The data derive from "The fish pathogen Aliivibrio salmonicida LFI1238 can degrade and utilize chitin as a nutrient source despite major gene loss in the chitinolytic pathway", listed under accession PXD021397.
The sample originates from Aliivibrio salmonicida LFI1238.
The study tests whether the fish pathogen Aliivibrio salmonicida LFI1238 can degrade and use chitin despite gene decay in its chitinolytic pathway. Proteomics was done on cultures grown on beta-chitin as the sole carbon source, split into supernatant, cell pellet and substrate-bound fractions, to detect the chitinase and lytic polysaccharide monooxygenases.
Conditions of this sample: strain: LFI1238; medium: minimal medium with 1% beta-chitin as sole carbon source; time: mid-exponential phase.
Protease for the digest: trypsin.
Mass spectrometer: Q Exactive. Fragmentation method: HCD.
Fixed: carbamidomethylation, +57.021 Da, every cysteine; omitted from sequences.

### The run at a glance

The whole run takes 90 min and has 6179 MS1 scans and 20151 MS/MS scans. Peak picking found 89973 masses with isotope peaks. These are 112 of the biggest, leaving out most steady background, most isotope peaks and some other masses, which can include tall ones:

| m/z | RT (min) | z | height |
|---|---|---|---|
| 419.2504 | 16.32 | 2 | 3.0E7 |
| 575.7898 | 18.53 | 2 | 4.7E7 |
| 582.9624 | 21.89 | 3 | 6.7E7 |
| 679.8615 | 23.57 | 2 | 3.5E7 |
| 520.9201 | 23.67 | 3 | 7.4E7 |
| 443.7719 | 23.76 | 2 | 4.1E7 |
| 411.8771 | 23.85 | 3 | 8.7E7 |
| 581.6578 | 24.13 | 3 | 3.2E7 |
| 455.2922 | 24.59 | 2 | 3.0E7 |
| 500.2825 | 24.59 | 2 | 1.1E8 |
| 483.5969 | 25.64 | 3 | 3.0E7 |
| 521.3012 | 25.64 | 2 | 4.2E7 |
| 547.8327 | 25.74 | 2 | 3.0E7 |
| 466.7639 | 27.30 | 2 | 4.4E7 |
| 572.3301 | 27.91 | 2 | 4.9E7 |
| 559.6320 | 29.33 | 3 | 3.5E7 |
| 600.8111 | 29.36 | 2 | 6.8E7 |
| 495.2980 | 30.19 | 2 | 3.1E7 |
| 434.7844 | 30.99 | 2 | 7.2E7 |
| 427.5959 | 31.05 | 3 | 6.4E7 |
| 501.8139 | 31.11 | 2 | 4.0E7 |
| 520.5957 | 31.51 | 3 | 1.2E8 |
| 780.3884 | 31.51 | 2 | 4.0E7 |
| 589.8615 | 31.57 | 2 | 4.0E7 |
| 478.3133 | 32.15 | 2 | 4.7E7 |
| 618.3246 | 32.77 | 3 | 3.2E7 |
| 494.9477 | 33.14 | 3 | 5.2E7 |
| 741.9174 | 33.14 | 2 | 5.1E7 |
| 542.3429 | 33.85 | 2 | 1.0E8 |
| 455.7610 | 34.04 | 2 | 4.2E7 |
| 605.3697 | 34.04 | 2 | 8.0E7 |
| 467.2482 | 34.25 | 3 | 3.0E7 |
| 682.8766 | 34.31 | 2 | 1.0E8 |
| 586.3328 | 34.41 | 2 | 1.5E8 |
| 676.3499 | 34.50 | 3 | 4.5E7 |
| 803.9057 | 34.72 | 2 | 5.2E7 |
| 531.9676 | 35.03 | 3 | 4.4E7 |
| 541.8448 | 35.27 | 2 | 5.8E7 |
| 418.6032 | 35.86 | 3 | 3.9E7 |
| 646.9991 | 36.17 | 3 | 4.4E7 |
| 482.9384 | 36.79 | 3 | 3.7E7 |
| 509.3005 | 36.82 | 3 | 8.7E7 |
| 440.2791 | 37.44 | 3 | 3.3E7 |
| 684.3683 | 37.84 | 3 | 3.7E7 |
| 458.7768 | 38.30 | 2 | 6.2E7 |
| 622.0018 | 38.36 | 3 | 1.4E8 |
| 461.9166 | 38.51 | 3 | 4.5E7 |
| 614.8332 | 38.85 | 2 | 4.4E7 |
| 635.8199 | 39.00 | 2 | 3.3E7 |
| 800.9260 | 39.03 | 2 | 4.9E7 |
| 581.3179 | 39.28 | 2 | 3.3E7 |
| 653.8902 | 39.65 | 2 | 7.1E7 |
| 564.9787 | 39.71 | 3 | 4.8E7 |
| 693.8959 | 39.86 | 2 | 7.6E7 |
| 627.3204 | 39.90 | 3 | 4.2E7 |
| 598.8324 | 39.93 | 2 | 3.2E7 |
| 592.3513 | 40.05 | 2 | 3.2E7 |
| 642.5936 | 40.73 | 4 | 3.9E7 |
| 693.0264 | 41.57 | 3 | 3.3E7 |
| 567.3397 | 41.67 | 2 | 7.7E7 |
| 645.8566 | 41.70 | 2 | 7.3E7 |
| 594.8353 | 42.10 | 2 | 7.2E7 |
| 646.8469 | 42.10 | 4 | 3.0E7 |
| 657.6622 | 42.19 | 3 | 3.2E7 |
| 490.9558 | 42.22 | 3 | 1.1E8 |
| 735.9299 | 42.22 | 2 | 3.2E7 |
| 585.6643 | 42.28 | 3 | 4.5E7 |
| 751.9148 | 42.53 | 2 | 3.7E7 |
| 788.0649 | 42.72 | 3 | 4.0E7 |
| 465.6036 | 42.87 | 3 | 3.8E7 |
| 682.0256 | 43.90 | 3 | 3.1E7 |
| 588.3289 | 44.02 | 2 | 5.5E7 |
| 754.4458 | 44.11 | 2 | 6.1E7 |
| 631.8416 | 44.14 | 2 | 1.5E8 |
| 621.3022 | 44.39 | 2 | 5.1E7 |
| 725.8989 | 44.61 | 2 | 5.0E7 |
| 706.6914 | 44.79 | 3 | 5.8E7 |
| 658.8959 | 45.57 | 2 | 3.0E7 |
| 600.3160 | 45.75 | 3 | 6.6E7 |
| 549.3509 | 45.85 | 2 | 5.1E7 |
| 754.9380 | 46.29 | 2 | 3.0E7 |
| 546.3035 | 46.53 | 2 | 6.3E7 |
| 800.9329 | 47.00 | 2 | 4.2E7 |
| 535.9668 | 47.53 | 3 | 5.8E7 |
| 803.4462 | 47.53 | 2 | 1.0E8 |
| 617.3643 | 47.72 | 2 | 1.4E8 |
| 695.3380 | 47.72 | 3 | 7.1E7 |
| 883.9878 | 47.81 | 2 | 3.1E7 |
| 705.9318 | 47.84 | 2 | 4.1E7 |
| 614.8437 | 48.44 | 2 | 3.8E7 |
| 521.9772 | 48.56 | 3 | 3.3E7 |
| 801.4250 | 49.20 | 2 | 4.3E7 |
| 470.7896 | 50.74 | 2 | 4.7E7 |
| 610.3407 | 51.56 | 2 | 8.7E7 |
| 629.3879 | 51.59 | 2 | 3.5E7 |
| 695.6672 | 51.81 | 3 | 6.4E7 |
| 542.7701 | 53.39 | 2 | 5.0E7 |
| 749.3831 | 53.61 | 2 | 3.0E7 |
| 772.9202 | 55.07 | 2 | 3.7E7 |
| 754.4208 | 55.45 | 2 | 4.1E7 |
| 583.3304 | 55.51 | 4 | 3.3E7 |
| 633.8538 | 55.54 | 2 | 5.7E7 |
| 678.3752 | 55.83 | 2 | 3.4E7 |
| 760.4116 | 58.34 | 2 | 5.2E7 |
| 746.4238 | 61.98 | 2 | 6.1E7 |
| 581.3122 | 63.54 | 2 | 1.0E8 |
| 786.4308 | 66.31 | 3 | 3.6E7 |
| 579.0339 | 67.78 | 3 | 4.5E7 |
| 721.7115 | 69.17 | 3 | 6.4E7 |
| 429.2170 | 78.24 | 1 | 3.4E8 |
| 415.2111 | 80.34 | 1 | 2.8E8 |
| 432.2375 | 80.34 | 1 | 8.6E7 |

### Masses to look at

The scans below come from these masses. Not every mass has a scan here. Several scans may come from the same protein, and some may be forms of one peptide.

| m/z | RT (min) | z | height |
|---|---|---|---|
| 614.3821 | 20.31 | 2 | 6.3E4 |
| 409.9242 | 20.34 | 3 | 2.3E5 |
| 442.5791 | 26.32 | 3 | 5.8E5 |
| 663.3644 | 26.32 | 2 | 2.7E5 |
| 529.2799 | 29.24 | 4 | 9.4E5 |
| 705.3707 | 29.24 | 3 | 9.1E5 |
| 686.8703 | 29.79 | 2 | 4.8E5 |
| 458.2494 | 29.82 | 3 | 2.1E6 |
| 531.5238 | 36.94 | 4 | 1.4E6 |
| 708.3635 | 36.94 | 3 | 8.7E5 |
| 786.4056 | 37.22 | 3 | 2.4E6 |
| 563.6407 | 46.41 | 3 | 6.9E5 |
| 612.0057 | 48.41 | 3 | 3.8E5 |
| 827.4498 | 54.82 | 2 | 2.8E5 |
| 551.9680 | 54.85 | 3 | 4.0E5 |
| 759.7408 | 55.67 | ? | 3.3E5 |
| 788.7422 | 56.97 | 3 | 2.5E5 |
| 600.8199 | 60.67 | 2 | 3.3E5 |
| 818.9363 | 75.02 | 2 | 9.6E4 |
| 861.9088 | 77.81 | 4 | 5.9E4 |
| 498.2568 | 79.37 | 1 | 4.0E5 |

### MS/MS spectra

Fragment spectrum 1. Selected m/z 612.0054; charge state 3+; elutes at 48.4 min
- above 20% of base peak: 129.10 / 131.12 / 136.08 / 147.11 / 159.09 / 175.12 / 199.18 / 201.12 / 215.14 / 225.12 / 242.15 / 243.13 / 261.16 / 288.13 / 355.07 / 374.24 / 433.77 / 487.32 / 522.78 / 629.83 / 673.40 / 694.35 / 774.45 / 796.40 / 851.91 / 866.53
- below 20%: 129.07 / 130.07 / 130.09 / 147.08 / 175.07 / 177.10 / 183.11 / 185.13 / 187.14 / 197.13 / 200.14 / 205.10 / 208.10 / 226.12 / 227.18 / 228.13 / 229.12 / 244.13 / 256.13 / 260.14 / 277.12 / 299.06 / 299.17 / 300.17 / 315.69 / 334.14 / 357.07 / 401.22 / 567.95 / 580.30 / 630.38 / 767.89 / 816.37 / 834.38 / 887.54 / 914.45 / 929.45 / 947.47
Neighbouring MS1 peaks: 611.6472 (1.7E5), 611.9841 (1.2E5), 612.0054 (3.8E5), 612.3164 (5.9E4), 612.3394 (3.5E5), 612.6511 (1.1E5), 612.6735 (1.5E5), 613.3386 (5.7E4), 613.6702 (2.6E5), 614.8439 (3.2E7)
Putative peptide: SSVEDKSTILTWLLNK
ID confidence: 0.99
Lower-ranked matches: none close
Protein: Lipoprotein (VSAL_I2351, B6EJQ4)
Peak assignments: 147.11: y(1); 261.16: y(2); 374.24: y(3); 487.32: y(4); 673.40: y(5); 774.45: y(6); 887.54: y(7); 175.07: b(2); 834.38: b(8); 947.47: b(9); 129.10: y(1)-18; 130.09: y(1)-17; 244.13: y(2)-17; 256.13: b(3)-18; 816.37: b(8)-18; 929.45: b(9)-18; 147.08: a(2); 401.22: int. LTW; 159.09: imm. W

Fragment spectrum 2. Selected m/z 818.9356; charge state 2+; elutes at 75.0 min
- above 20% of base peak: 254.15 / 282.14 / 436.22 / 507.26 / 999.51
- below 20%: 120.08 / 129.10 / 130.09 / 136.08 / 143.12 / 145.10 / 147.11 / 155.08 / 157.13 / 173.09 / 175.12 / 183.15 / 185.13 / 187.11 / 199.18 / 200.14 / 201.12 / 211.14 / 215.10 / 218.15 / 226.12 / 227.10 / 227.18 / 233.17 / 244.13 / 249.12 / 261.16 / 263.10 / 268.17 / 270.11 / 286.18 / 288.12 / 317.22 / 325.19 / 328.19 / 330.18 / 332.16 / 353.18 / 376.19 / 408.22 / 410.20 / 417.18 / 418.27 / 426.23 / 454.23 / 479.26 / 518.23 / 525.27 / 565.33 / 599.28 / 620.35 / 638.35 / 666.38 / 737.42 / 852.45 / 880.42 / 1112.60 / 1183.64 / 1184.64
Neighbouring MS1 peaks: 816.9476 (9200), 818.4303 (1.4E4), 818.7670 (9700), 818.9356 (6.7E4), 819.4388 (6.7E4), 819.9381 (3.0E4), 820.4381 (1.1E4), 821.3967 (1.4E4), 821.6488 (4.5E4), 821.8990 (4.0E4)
Putative peptide: (pyro)-QGIATALFDATFTVAK
ID confidence: 0.99
Lower-ranked matches: none close
Protein: Acetyltransferase (VSAL_I1494, B6EL79)
Peak assignments: 147.11: y(1); 218.15: y(2); 317.22: y(3); 418.27: y(4); 565.33: y(5); 666.38: y(6); 737.42: y(7); 852.45: y(8); 999.51: y(9); 1112.60: y(10); 1183.64: y(11); 282.14: b(3); 353.18: b(4); 454.23: b(5); 525.27: b(6); 638.35: b(7); 129.10: y(1)-18; 130.09: y(1)-17; 200.14: y(2)-18; 201.12: y(2)-17; 436.22: b(5)-18; 507.26: b(6)-18; 620.35: b(7)-18; 254.15: a(3); 325.19: a(4); 426.23: a(5); 145.10: int. AT-28; 155.08: int. AT-18; 157.13: int. IA-28; 173.09: int. AT; 185.13: int. IA; 226.12: int. ATA-18; 233.17: int. LF-28; 244.13: int. ATA; 249.12: int. TF; 261.16: int. LF; 263.10: int. FD; 268.17: int. IAT-18; 270.11: int. DAT-18; 286.18: int. IAT; 288.12: int. DAT; 376.19: int. LFD; 120.08: imm. F; 1184.64: y(11) iso1

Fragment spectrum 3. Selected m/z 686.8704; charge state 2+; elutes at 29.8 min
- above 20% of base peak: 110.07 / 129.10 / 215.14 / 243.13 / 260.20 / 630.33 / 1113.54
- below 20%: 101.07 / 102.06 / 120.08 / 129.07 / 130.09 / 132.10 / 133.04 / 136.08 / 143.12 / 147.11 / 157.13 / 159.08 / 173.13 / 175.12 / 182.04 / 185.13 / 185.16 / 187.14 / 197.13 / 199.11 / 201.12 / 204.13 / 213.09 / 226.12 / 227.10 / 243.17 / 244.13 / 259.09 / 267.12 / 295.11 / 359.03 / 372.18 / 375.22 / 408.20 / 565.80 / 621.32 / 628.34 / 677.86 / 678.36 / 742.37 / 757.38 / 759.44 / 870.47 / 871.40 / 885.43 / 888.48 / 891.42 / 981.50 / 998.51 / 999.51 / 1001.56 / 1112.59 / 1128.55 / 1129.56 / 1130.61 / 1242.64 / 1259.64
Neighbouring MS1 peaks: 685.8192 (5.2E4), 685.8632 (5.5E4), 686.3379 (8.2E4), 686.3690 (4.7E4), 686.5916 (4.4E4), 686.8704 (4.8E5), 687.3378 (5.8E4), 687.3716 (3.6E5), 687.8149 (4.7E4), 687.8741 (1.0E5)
Putative peptide: IEEIERDLDKL
ID confidence: 0.99
Lower-ranked matches: none close
Protein: Uncharacterized protein (VSAL_I2431, B6EK61)
Peak assignments: 132.10: y(1); 260.20: y(2); 375.22: y(3); 759.44: y(6); 888.48: y(7); 1001.56: y(8); 1130.61: y(9); 565.80: y(9)(2+); 1259.64: y(10); 630.33: y(10)(2+); 243.13: b(2); 372.18: b(3); 885.43: b(7); 998.51: b(8); 1113.54: b(9); 621.32: b(10)(2+); 243.17: y(2)-17; 870.47: y(7)-18; 1112.59: y(9)-18; 215.14: a(2); 677.86: prec-18(2+); 244.13: int. DK; 259.09: int. EE; 102.06: imm. E; 678.36: prec-18(2+) iso1

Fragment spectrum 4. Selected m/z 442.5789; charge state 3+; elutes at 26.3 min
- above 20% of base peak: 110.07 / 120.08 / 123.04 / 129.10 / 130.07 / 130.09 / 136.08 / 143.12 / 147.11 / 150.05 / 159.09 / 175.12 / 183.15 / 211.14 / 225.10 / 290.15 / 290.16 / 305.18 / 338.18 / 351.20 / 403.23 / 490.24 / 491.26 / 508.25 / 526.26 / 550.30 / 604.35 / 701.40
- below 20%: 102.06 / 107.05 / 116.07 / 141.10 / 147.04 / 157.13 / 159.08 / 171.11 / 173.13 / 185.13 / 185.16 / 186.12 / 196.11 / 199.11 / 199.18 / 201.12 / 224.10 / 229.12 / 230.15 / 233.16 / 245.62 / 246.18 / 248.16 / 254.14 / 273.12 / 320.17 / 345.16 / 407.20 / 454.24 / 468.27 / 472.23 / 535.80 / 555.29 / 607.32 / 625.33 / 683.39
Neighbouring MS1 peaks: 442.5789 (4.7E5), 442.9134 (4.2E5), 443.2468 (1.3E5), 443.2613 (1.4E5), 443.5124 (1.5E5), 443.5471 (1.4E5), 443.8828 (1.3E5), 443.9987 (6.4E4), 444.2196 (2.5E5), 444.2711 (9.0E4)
Putative peptide: HSLSTVPLWGTK
ID confidence: 0.99
Lower-ranked matches: none close
Protein: Lipoprotein (VSAL_II0588, B6ERK9)
Peak assignments: 147.11: y(1); 248.16: y(2); 305.18: y(3); 491.26: y(4); 604.35: y(5); 701.40: y(6); 351.20: y(6)(2+); 225.10: b(2); 338.18: b(3); 526.26: b(5); 625.33: b(6); 129.10: y(1)-18; 130.09: y(1)-17; 230.15: y(2)-18; 116.07: y(2)-17(2+); 683.39: y(6)-18; 320.17: b(3)-18; 407.20: b(4)-18; 508.25: b(5)-18; 607.32: b(6)-18; 159.08: int. GT; 173.13: int. SL-28; 183.15: int. PL-28; 201.12: int. SL; 211.14: int. PL; 345.16: int. WGT; 454.24: int. PLWG; 555.29: int. PLWGT; 110.07: imm. H; 159.09: imm. W

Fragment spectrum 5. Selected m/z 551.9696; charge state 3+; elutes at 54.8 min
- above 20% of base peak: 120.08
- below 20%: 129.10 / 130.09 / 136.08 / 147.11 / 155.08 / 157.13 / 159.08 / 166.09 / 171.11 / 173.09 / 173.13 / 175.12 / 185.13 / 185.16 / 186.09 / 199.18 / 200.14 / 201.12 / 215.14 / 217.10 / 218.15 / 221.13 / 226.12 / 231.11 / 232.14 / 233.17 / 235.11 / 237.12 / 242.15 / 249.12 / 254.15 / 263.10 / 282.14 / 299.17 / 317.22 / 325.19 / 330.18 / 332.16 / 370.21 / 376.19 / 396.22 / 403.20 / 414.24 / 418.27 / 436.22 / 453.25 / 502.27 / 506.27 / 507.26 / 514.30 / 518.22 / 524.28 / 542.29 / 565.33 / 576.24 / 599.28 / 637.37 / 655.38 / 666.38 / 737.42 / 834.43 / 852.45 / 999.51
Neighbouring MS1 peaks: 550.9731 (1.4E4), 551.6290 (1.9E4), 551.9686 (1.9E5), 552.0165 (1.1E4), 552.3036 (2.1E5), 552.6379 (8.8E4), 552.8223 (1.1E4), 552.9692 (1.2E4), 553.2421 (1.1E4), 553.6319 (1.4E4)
Compared with scan 2, this peptide measures about 17.03 Da heavier. Recurring here: scan 2's y(2), y(3), y(4), y(5), y(6), y(7), y(8) and y(9). Moved by the same mass: scan 2's b(3) to 299.17, b(4) to 370.21, b(6) to 542.29, b(7) to 655.38.
Putative peptide: QGIATALFDATFTVAK
ID confidence: 0.99
Lower-ranked matches: none close
Protein: Acetyltransferase (VSAL_I1494, B6EL79)
Peak assignments: 147.11: y(1); 218.15: y(2); 317.22: y(3); 418.27: y(4); 565.33: y(5); 666.38: y(6); 737.42: y(7); 852.45: y(8); 999.51: y(9); 186.09: b(2); 299.17: b(3); 370.21: b(4); 542.29: b(6); 655.38: b(7); 129.10: y(1)-18; 130.09: y(1)-17; 200.14: y(2)-18; 201.12: y(2)-17; 834.43: y(8)-18; 282.14: b(3)-17; 453.25: b(5)-18; 524.28: b(6)-18; 637.37: b(7)-18; 514.30: a(6); 155.08: int. AT-18; 157.13: int. IA-28; 171.11: int. GI; 173.09: int. AT; 185.13: int. IA; 221.13: int. TF-28; 231.11: int. TF-18; 235.11: int. FD-28; 242.15: int. GIA; 249.12: int. TF; 263.10: int. FD; 376.19: int. LFD; 120.08: imm. F

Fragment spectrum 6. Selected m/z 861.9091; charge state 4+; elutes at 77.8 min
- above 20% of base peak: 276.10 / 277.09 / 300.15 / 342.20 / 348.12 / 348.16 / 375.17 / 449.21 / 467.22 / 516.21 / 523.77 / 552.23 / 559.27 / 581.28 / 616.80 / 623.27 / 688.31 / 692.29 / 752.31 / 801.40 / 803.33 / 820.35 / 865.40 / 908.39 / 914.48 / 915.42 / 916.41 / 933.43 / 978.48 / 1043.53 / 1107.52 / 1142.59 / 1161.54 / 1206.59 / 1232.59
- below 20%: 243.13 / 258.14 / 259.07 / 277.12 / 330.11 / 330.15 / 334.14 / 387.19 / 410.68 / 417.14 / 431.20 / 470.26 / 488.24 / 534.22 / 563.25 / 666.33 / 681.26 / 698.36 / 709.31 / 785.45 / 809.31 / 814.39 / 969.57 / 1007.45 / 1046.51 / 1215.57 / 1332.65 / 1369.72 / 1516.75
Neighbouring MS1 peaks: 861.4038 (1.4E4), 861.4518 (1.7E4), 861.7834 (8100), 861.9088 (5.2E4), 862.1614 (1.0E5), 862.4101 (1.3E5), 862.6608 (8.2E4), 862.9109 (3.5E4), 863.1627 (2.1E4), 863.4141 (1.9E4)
Putative peptide: unassigned

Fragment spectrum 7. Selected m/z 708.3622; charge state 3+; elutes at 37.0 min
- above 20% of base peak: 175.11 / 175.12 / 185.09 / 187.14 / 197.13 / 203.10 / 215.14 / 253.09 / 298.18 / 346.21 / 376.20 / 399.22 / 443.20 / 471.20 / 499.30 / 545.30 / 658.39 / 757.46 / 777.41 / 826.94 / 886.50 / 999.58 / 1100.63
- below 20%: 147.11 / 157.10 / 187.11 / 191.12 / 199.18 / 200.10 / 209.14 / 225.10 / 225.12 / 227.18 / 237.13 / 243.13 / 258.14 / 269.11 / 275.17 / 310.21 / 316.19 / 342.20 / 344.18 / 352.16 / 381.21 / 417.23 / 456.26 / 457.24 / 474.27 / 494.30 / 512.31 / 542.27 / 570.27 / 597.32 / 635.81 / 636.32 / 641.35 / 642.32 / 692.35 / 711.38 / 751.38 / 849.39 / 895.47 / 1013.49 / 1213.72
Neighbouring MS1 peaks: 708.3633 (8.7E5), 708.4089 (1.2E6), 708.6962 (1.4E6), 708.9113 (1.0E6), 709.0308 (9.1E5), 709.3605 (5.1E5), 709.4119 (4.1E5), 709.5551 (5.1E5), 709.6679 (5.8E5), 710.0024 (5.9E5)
Putative peptide: AFDHVGIIGTFVDEQYRR
ID confidence: 0.90
Lower-ranked matches: none close
Protein: Acetyltransferase (VSAL_I1494, B6EL79)
Peak assignments: 175.12: y(1); 751.38: y(5); 376.20: y(5)(2+); 635.81: y(10)(2+); 692.35: y(11)(2+); 777.41: y(13)(2+); 826.94: y(14)(2+); 895.47: y(15)(2+); 597.32: y(15)(3+); 471.20: b(4); 570.27: b(5); 849.39: y(6)-17; 191.12: a(2); 443.20: a(4); 542.27: a(5); 352.16: int. DHV
Likely interfering peptide: TTLTLEVIAQAQK/2 at m/z 708.41, with 147.11: y(1); 203.10: b(2); 275.17: y(2); 316.19: b(3); 346.21: y(3); 417.23: b(4); 474.27: y(4); 545.30: y(5); 658.39: y(6); 757.46: y(7); 886.50: y(8); 999.58: y(9); 1100.63: y(10); 1213.72: y(11)

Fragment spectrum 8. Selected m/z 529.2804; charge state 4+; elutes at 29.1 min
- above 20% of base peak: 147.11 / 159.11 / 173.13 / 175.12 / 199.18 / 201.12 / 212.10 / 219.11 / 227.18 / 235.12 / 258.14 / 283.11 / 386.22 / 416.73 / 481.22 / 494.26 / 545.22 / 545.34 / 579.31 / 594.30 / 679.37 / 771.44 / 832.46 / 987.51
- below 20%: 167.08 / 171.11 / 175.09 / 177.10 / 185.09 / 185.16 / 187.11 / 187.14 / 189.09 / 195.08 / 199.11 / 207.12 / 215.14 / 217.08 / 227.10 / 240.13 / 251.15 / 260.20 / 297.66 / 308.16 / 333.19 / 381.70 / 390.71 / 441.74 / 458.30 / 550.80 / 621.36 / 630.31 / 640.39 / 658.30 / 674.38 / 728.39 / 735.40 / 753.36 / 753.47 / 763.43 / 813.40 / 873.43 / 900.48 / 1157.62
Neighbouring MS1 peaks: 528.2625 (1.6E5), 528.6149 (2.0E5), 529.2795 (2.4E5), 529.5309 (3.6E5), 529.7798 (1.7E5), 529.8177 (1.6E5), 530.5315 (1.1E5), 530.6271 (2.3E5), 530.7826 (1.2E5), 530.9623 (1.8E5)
Putative peptide: M(ox)YPHLVSLGISEPEKIER
ID confidence: 0.99
Lower-ranked matches: none close
Protein: Uncharacterized protein (VSAL_I2431, B6EK61)
Peak assignments: 175.12: y(1); 545.34: y(4); 674.38: y(5); 771.44: y(6); 386.22: y(6)(2+); 900.48: y(7); 987.51: y(8); 494.26: y(8)(2+); 550.80: y(9)(2+); 1157.62: y(10); 579.31: y(10)(2+); 679.37: y(12)(2+); 545.22: b(4); 658.30: b(5); 441.74: y(7)-18(2+); 481.22: b(4)-64; 594.30: b(5)-64; 283.11: a(2); 630.31: a(5); 240.13: int. SLG-18; 258.14: int. SLG

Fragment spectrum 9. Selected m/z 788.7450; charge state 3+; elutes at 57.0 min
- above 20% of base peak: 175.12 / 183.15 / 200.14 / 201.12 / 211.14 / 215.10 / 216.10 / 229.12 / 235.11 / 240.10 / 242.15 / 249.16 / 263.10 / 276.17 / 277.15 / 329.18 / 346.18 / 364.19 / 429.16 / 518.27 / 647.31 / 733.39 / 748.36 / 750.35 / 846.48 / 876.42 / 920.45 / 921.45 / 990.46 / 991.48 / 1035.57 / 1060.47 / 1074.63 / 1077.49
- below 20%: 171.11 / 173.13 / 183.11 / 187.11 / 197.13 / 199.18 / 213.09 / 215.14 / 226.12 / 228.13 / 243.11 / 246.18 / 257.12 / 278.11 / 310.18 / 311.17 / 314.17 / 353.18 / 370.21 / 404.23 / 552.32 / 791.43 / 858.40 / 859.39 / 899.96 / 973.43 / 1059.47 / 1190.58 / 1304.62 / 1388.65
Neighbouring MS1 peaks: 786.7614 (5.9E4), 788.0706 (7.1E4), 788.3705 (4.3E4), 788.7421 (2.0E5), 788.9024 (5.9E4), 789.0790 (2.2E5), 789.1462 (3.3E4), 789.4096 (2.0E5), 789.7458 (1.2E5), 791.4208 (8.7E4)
Putative peptide: LYSLQQLITNISNQTENQTR
ID confidence: 0.99
Lower-ranked matches: none close
Protein: Bifunctional chorismate mutase/prephenate dehydratase (pheA, B6EGD1)
Peak assignments: 175.12: y(1); 276.17: y(2); 404.23: y(3); 518.27: y(4); 647.31: y(5); 748.36: y(6); 876.42: y(7); 990.46: y(8); 1077.49: y(9); 1190.58: y(10); 1304.62: y(11); 277.15: b(2); 364.19: b(3); 733.39: b(6); 846.48: b(7); 858.40: y(7)-18; 859.39: y(7)-17; 973.43: y(8)-17; 1059.47: y(9)-18; 1060.47: y(9)-17; 1388.65: y(12)-17; 346.18: b(3)-18; 249.16: a(2); 173.13: int. SL-28; 183.11: int. SL-18; 197.13: int. IT-18; 200.14: int. NI-28; 201.12: int. SL; 215.14: int. IT; 216.10: int. TN; 228.13: int. NI; 242.15: int. LQ; 243.11: int. NQ; 257.12: int. QQ; 311.17: int. SLQ-18; 329.18: int. SLQ; 370.21: int. LQQ

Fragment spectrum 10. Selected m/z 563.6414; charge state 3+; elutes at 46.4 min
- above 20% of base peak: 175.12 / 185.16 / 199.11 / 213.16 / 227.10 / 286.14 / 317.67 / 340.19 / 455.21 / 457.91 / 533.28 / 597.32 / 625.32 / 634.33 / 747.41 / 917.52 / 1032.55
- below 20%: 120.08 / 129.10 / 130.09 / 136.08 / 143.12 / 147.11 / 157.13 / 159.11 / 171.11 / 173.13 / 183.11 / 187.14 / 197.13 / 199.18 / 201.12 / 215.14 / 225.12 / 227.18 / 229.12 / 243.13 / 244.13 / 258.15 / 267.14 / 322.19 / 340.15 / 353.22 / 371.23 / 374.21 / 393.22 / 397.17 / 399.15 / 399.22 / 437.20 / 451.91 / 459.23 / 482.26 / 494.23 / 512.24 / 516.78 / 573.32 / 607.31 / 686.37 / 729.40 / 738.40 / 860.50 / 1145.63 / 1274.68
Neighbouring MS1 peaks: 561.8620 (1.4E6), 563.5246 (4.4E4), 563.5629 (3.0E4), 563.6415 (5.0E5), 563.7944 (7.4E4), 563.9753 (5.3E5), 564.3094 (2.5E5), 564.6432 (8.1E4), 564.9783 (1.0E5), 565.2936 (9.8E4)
Putative peptide: no reliable match

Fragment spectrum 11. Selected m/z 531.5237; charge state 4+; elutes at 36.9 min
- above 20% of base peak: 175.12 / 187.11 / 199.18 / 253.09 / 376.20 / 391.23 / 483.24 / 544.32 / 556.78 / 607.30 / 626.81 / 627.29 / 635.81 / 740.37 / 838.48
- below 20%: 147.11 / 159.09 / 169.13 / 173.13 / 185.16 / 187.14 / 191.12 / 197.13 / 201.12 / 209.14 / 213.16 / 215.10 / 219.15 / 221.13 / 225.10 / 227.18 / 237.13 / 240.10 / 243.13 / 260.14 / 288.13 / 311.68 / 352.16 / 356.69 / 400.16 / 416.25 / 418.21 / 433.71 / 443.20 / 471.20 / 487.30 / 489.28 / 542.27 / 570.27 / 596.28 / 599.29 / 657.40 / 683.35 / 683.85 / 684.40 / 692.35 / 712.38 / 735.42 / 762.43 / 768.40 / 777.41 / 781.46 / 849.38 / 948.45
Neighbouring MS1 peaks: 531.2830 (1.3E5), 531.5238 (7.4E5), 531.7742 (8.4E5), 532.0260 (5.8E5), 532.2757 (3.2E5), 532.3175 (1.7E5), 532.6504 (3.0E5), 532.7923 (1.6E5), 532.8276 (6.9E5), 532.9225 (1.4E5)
The same neutral mass as scan 7, at another charge and at about the same time. Recurring here: scan 7's b(4), b(5), y(1), y(5)(2+), y(10)(2+), y(11)(2+) and y(13)(2+).
Putative peptide: AFDHVGIIGTFVDEQYRR
ID confidence: 0.99
Lower-ranked matches: none close
Protein: Acetyltransferase (VSAL_I1494, B6EL79)
Peak assignments: 175.12: y(1); 311.68: y(4)(2+); 376.20: y(5)(2+); 433.71: y(6)(2+); 483.24: y(7)(2+); 556.78: y(8)(2+); 607.30: y(9)(2+); 635.81: y(10)(2+); 692.35: y(11)(2+); 777.41: y(13)(2+); 471.20: b(4); 570.27: b(5); 627.29: b(6); 740.37: b(7); 849.38: y(6)-17; 948.45: y(7)-17; 626.81: y(10)-18(2+); 683.35: y(11)-18(2+); 768.40: y(13)-18(2+); 191.12: a(2); 443.20: a(4); 542.27: a(5); 599.29: a(6); 712.38: a(7); 187.11: int. VD-28; 199.18: int. II-28; 209.14: int. HV-28; 215.10: int. VD; 225.10: int. DH-28; 227.18: int. II; 237.13: int. HV; 253.09: int. DH; 352.16: int. DHV; 400.16: int. FDH; 683.85: y(11)-18(2+) iso1

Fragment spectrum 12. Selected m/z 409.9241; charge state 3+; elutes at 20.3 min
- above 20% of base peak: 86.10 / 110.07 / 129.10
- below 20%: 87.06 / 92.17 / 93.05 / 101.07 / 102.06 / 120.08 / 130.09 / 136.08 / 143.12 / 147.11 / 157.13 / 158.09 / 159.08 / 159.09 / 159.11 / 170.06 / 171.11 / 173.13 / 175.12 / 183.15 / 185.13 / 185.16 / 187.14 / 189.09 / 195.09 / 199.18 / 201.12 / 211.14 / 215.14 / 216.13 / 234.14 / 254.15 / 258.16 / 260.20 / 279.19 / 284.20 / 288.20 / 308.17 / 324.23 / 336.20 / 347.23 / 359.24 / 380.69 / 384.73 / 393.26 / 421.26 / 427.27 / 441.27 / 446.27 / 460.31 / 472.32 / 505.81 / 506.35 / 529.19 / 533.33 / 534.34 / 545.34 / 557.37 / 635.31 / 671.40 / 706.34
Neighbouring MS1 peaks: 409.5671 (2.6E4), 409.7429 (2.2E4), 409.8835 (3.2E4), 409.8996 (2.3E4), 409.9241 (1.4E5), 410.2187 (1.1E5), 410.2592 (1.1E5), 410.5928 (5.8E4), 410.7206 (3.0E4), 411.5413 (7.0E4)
Putative peptide: HGIIIHPLLSK
ID confidence: 0.99
Lower-ranked matches: none close
Protein: Anhydro-N-acetylmuramic acid kinase (anmK, B6ERJ5)
Peak assignments: 147.11: y(1); 234.14: y(2); 347.23: y(3); 460.31: y(4); 557.37: y(5); 279.19: y(5)(2+); 195.09: b(2); 308.17: b(3); 421.26: b(4); 534.34: b(5); 671.40: b(6); 336.20: b(6)(2+); 384.73: b(7)(2+); 441.27: b(8)(2+); 129.10: y(1)-18; 130.09: y(1)-17; 216.13: y(2)-18; 393.26: a(4); 506.35: a(5); 143.12: int. GI-28; 171.11: int. GI; 173.13: int. LS-28; 183.15: int. PL-28; 201.12: int. LS; 211.14: int. PL; 284.20: int. GII; 324.23: int. PLL; 86.10: imm. L/I; 110.07: imm. H

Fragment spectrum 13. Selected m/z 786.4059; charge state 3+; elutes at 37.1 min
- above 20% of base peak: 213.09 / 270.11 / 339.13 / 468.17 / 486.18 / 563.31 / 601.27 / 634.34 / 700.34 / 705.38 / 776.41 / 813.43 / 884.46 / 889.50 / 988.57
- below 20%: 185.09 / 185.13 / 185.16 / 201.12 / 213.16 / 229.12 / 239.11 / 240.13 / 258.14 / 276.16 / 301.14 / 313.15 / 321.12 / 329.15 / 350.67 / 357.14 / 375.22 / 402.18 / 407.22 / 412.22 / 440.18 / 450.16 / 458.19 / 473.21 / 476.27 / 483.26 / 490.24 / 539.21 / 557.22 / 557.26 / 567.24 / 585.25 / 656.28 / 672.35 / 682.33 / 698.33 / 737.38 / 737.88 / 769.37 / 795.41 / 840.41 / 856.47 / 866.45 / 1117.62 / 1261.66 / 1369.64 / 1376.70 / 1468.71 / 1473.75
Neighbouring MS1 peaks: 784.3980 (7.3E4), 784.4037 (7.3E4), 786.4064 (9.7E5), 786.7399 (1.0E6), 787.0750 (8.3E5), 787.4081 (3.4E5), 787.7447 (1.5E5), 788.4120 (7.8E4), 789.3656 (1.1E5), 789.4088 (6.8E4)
Putative peptide: unidentified

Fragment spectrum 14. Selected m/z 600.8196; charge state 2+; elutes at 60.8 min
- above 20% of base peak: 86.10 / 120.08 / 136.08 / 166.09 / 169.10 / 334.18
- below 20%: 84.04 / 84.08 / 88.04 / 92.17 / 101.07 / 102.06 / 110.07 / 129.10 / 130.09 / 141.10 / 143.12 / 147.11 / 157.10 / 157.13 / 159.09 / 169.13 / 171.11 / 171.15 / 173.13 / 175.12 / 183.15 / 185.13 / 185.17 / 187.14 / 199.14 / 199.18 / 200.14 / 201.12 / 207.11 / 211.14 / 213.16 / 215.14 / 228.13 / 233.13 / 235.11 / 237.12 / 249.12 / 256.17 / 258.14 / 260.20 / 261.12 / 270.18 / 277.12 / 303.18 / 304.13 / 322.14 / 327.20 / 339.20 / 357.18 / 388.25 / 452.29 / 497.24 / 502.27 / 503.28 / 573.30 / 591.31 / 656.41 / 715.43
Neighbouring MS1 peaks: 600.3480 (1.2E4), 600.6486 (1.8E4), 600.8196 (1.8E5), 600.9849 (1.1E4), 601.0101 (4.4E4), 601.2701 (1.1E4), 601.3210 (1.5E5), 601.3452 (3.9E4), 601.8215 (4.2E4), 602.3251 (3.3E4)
Putative peptide: YASLGVIYPAF
ID confidence: 0.99
Lower-ranked matches: none close
Protein: Anhydro-N-acetylmuramic acid kinase (anmK, B6ERJ5)
Peak assignments: 166.09: y(1); 237.12: y(2); 334.18: y(3); 497.24: y(4); 235.11: b(2); 322.14: b(3); 591.31: b(6); 304.13: b(3)-18; 573.30: b(6)-18; 207.11: a(2); 129.10: int. GV-28; 141.10: int. PA-28; 143.12: int. LG-28; 157.10: int. GV; 169.10: int. PA; 171.11: int. LG; 173.13: int. SL-28; 185.17: int. VI-28; 201.12: int. SL; 213.16: int. VI; 233.13: int. YP-28; 258.14: int. SLG; 261.12: int. YP; 270.18: int. LGV; 86.10: imm. L/I; 120.08: imm. F; 136.08: imm. Y

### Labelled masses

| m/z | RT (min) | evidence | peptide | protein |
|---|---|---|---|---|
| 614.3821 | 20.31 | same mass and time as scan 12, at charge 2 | HGIIIHPLLSK | anmK |
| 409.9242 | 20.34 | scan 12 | HGIIIHPLLSK | anmK |
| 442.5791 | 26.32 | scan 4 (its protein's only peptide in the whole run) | HSLSTVPLWGTK | Lipoprotein (B6ERK9) (rests on one peptide) |
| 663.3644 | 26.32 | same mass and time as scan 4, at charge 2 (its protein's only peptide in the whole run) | HSLSTVPLWGTK | Lipoprotein (B6ERK9) (rests on one peptide) |
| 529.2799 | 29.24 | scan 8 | M(ox)YPHLVSLGISEPEKIER | Uncharacterized protein (B6EK61) |
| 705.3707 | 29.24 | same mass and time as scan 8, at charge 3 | M(ox)YPHLVSLGISEPEKIER | Uncharacterized protein (B6EK61) |
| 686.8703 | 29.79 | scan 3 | IEEIERDLDKL | Uncharacterized protein (B6EK61) |
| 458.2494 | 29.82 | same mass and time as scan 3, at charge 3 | IEEIERDLDKL | Uncharacterized protein (B6EK61) |
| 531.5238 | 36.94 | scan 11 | AFDHVGIIGTFVDEQYRR | Acetyltransferase (B6EL79) |
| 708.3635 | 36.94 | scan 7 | AFDHVGIIGTFVDEQYRR | Acetyltransferase (B6EL79) |
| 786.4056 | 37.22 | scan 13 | no label | - |
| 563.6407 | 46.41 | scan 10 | no label | - |
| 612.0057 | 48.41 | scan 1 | SSVEDKSTILTWLLNK | Lipoprotein (B6EJQ4) |
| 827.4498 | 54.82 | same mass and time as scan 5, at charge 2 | QGIATALFDATFTVAK | Acetyltransferase (B6EL79) |
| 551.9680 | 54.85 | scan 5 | QGIATALFDATFTVAK | Acetyltransferase (B6EL79) |
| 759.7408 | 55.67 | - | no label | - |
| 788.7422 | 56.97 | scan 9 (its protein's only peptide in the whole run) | LYSLQQLITNISNQTENQTR | pheA (rests on one peptide) |
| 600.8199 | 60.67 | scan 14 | YASLGVIYPAF | anmK |
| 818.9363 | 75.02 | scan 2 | (pyro)-QGIATALFDATFTVAK | Acetyltransferase (B6EL79) |
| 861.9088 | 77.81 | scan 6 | no label | - |
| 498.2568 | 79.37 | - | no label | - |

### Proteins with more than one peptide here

- Scans 2, 5, 7 and 11: 2 peptides of Acetyltransferase (VSAL_I1494, B6EL79). These scans cover residues 80-113 of its 167 residues.
- Scans 3 and 8: 2 peptides of Uncharacterized protein (VSAL_I2431, B6EK61). These scans cover residues 1-18 and 116-126 of its 126 residues.
- Scans 12 and 14: 2 peptides of Anhydro-N-acetylmuramic acid kinase (anmK, B6ERJ5). These scans cover residues 214-224 and 357-367 of its 367 residues.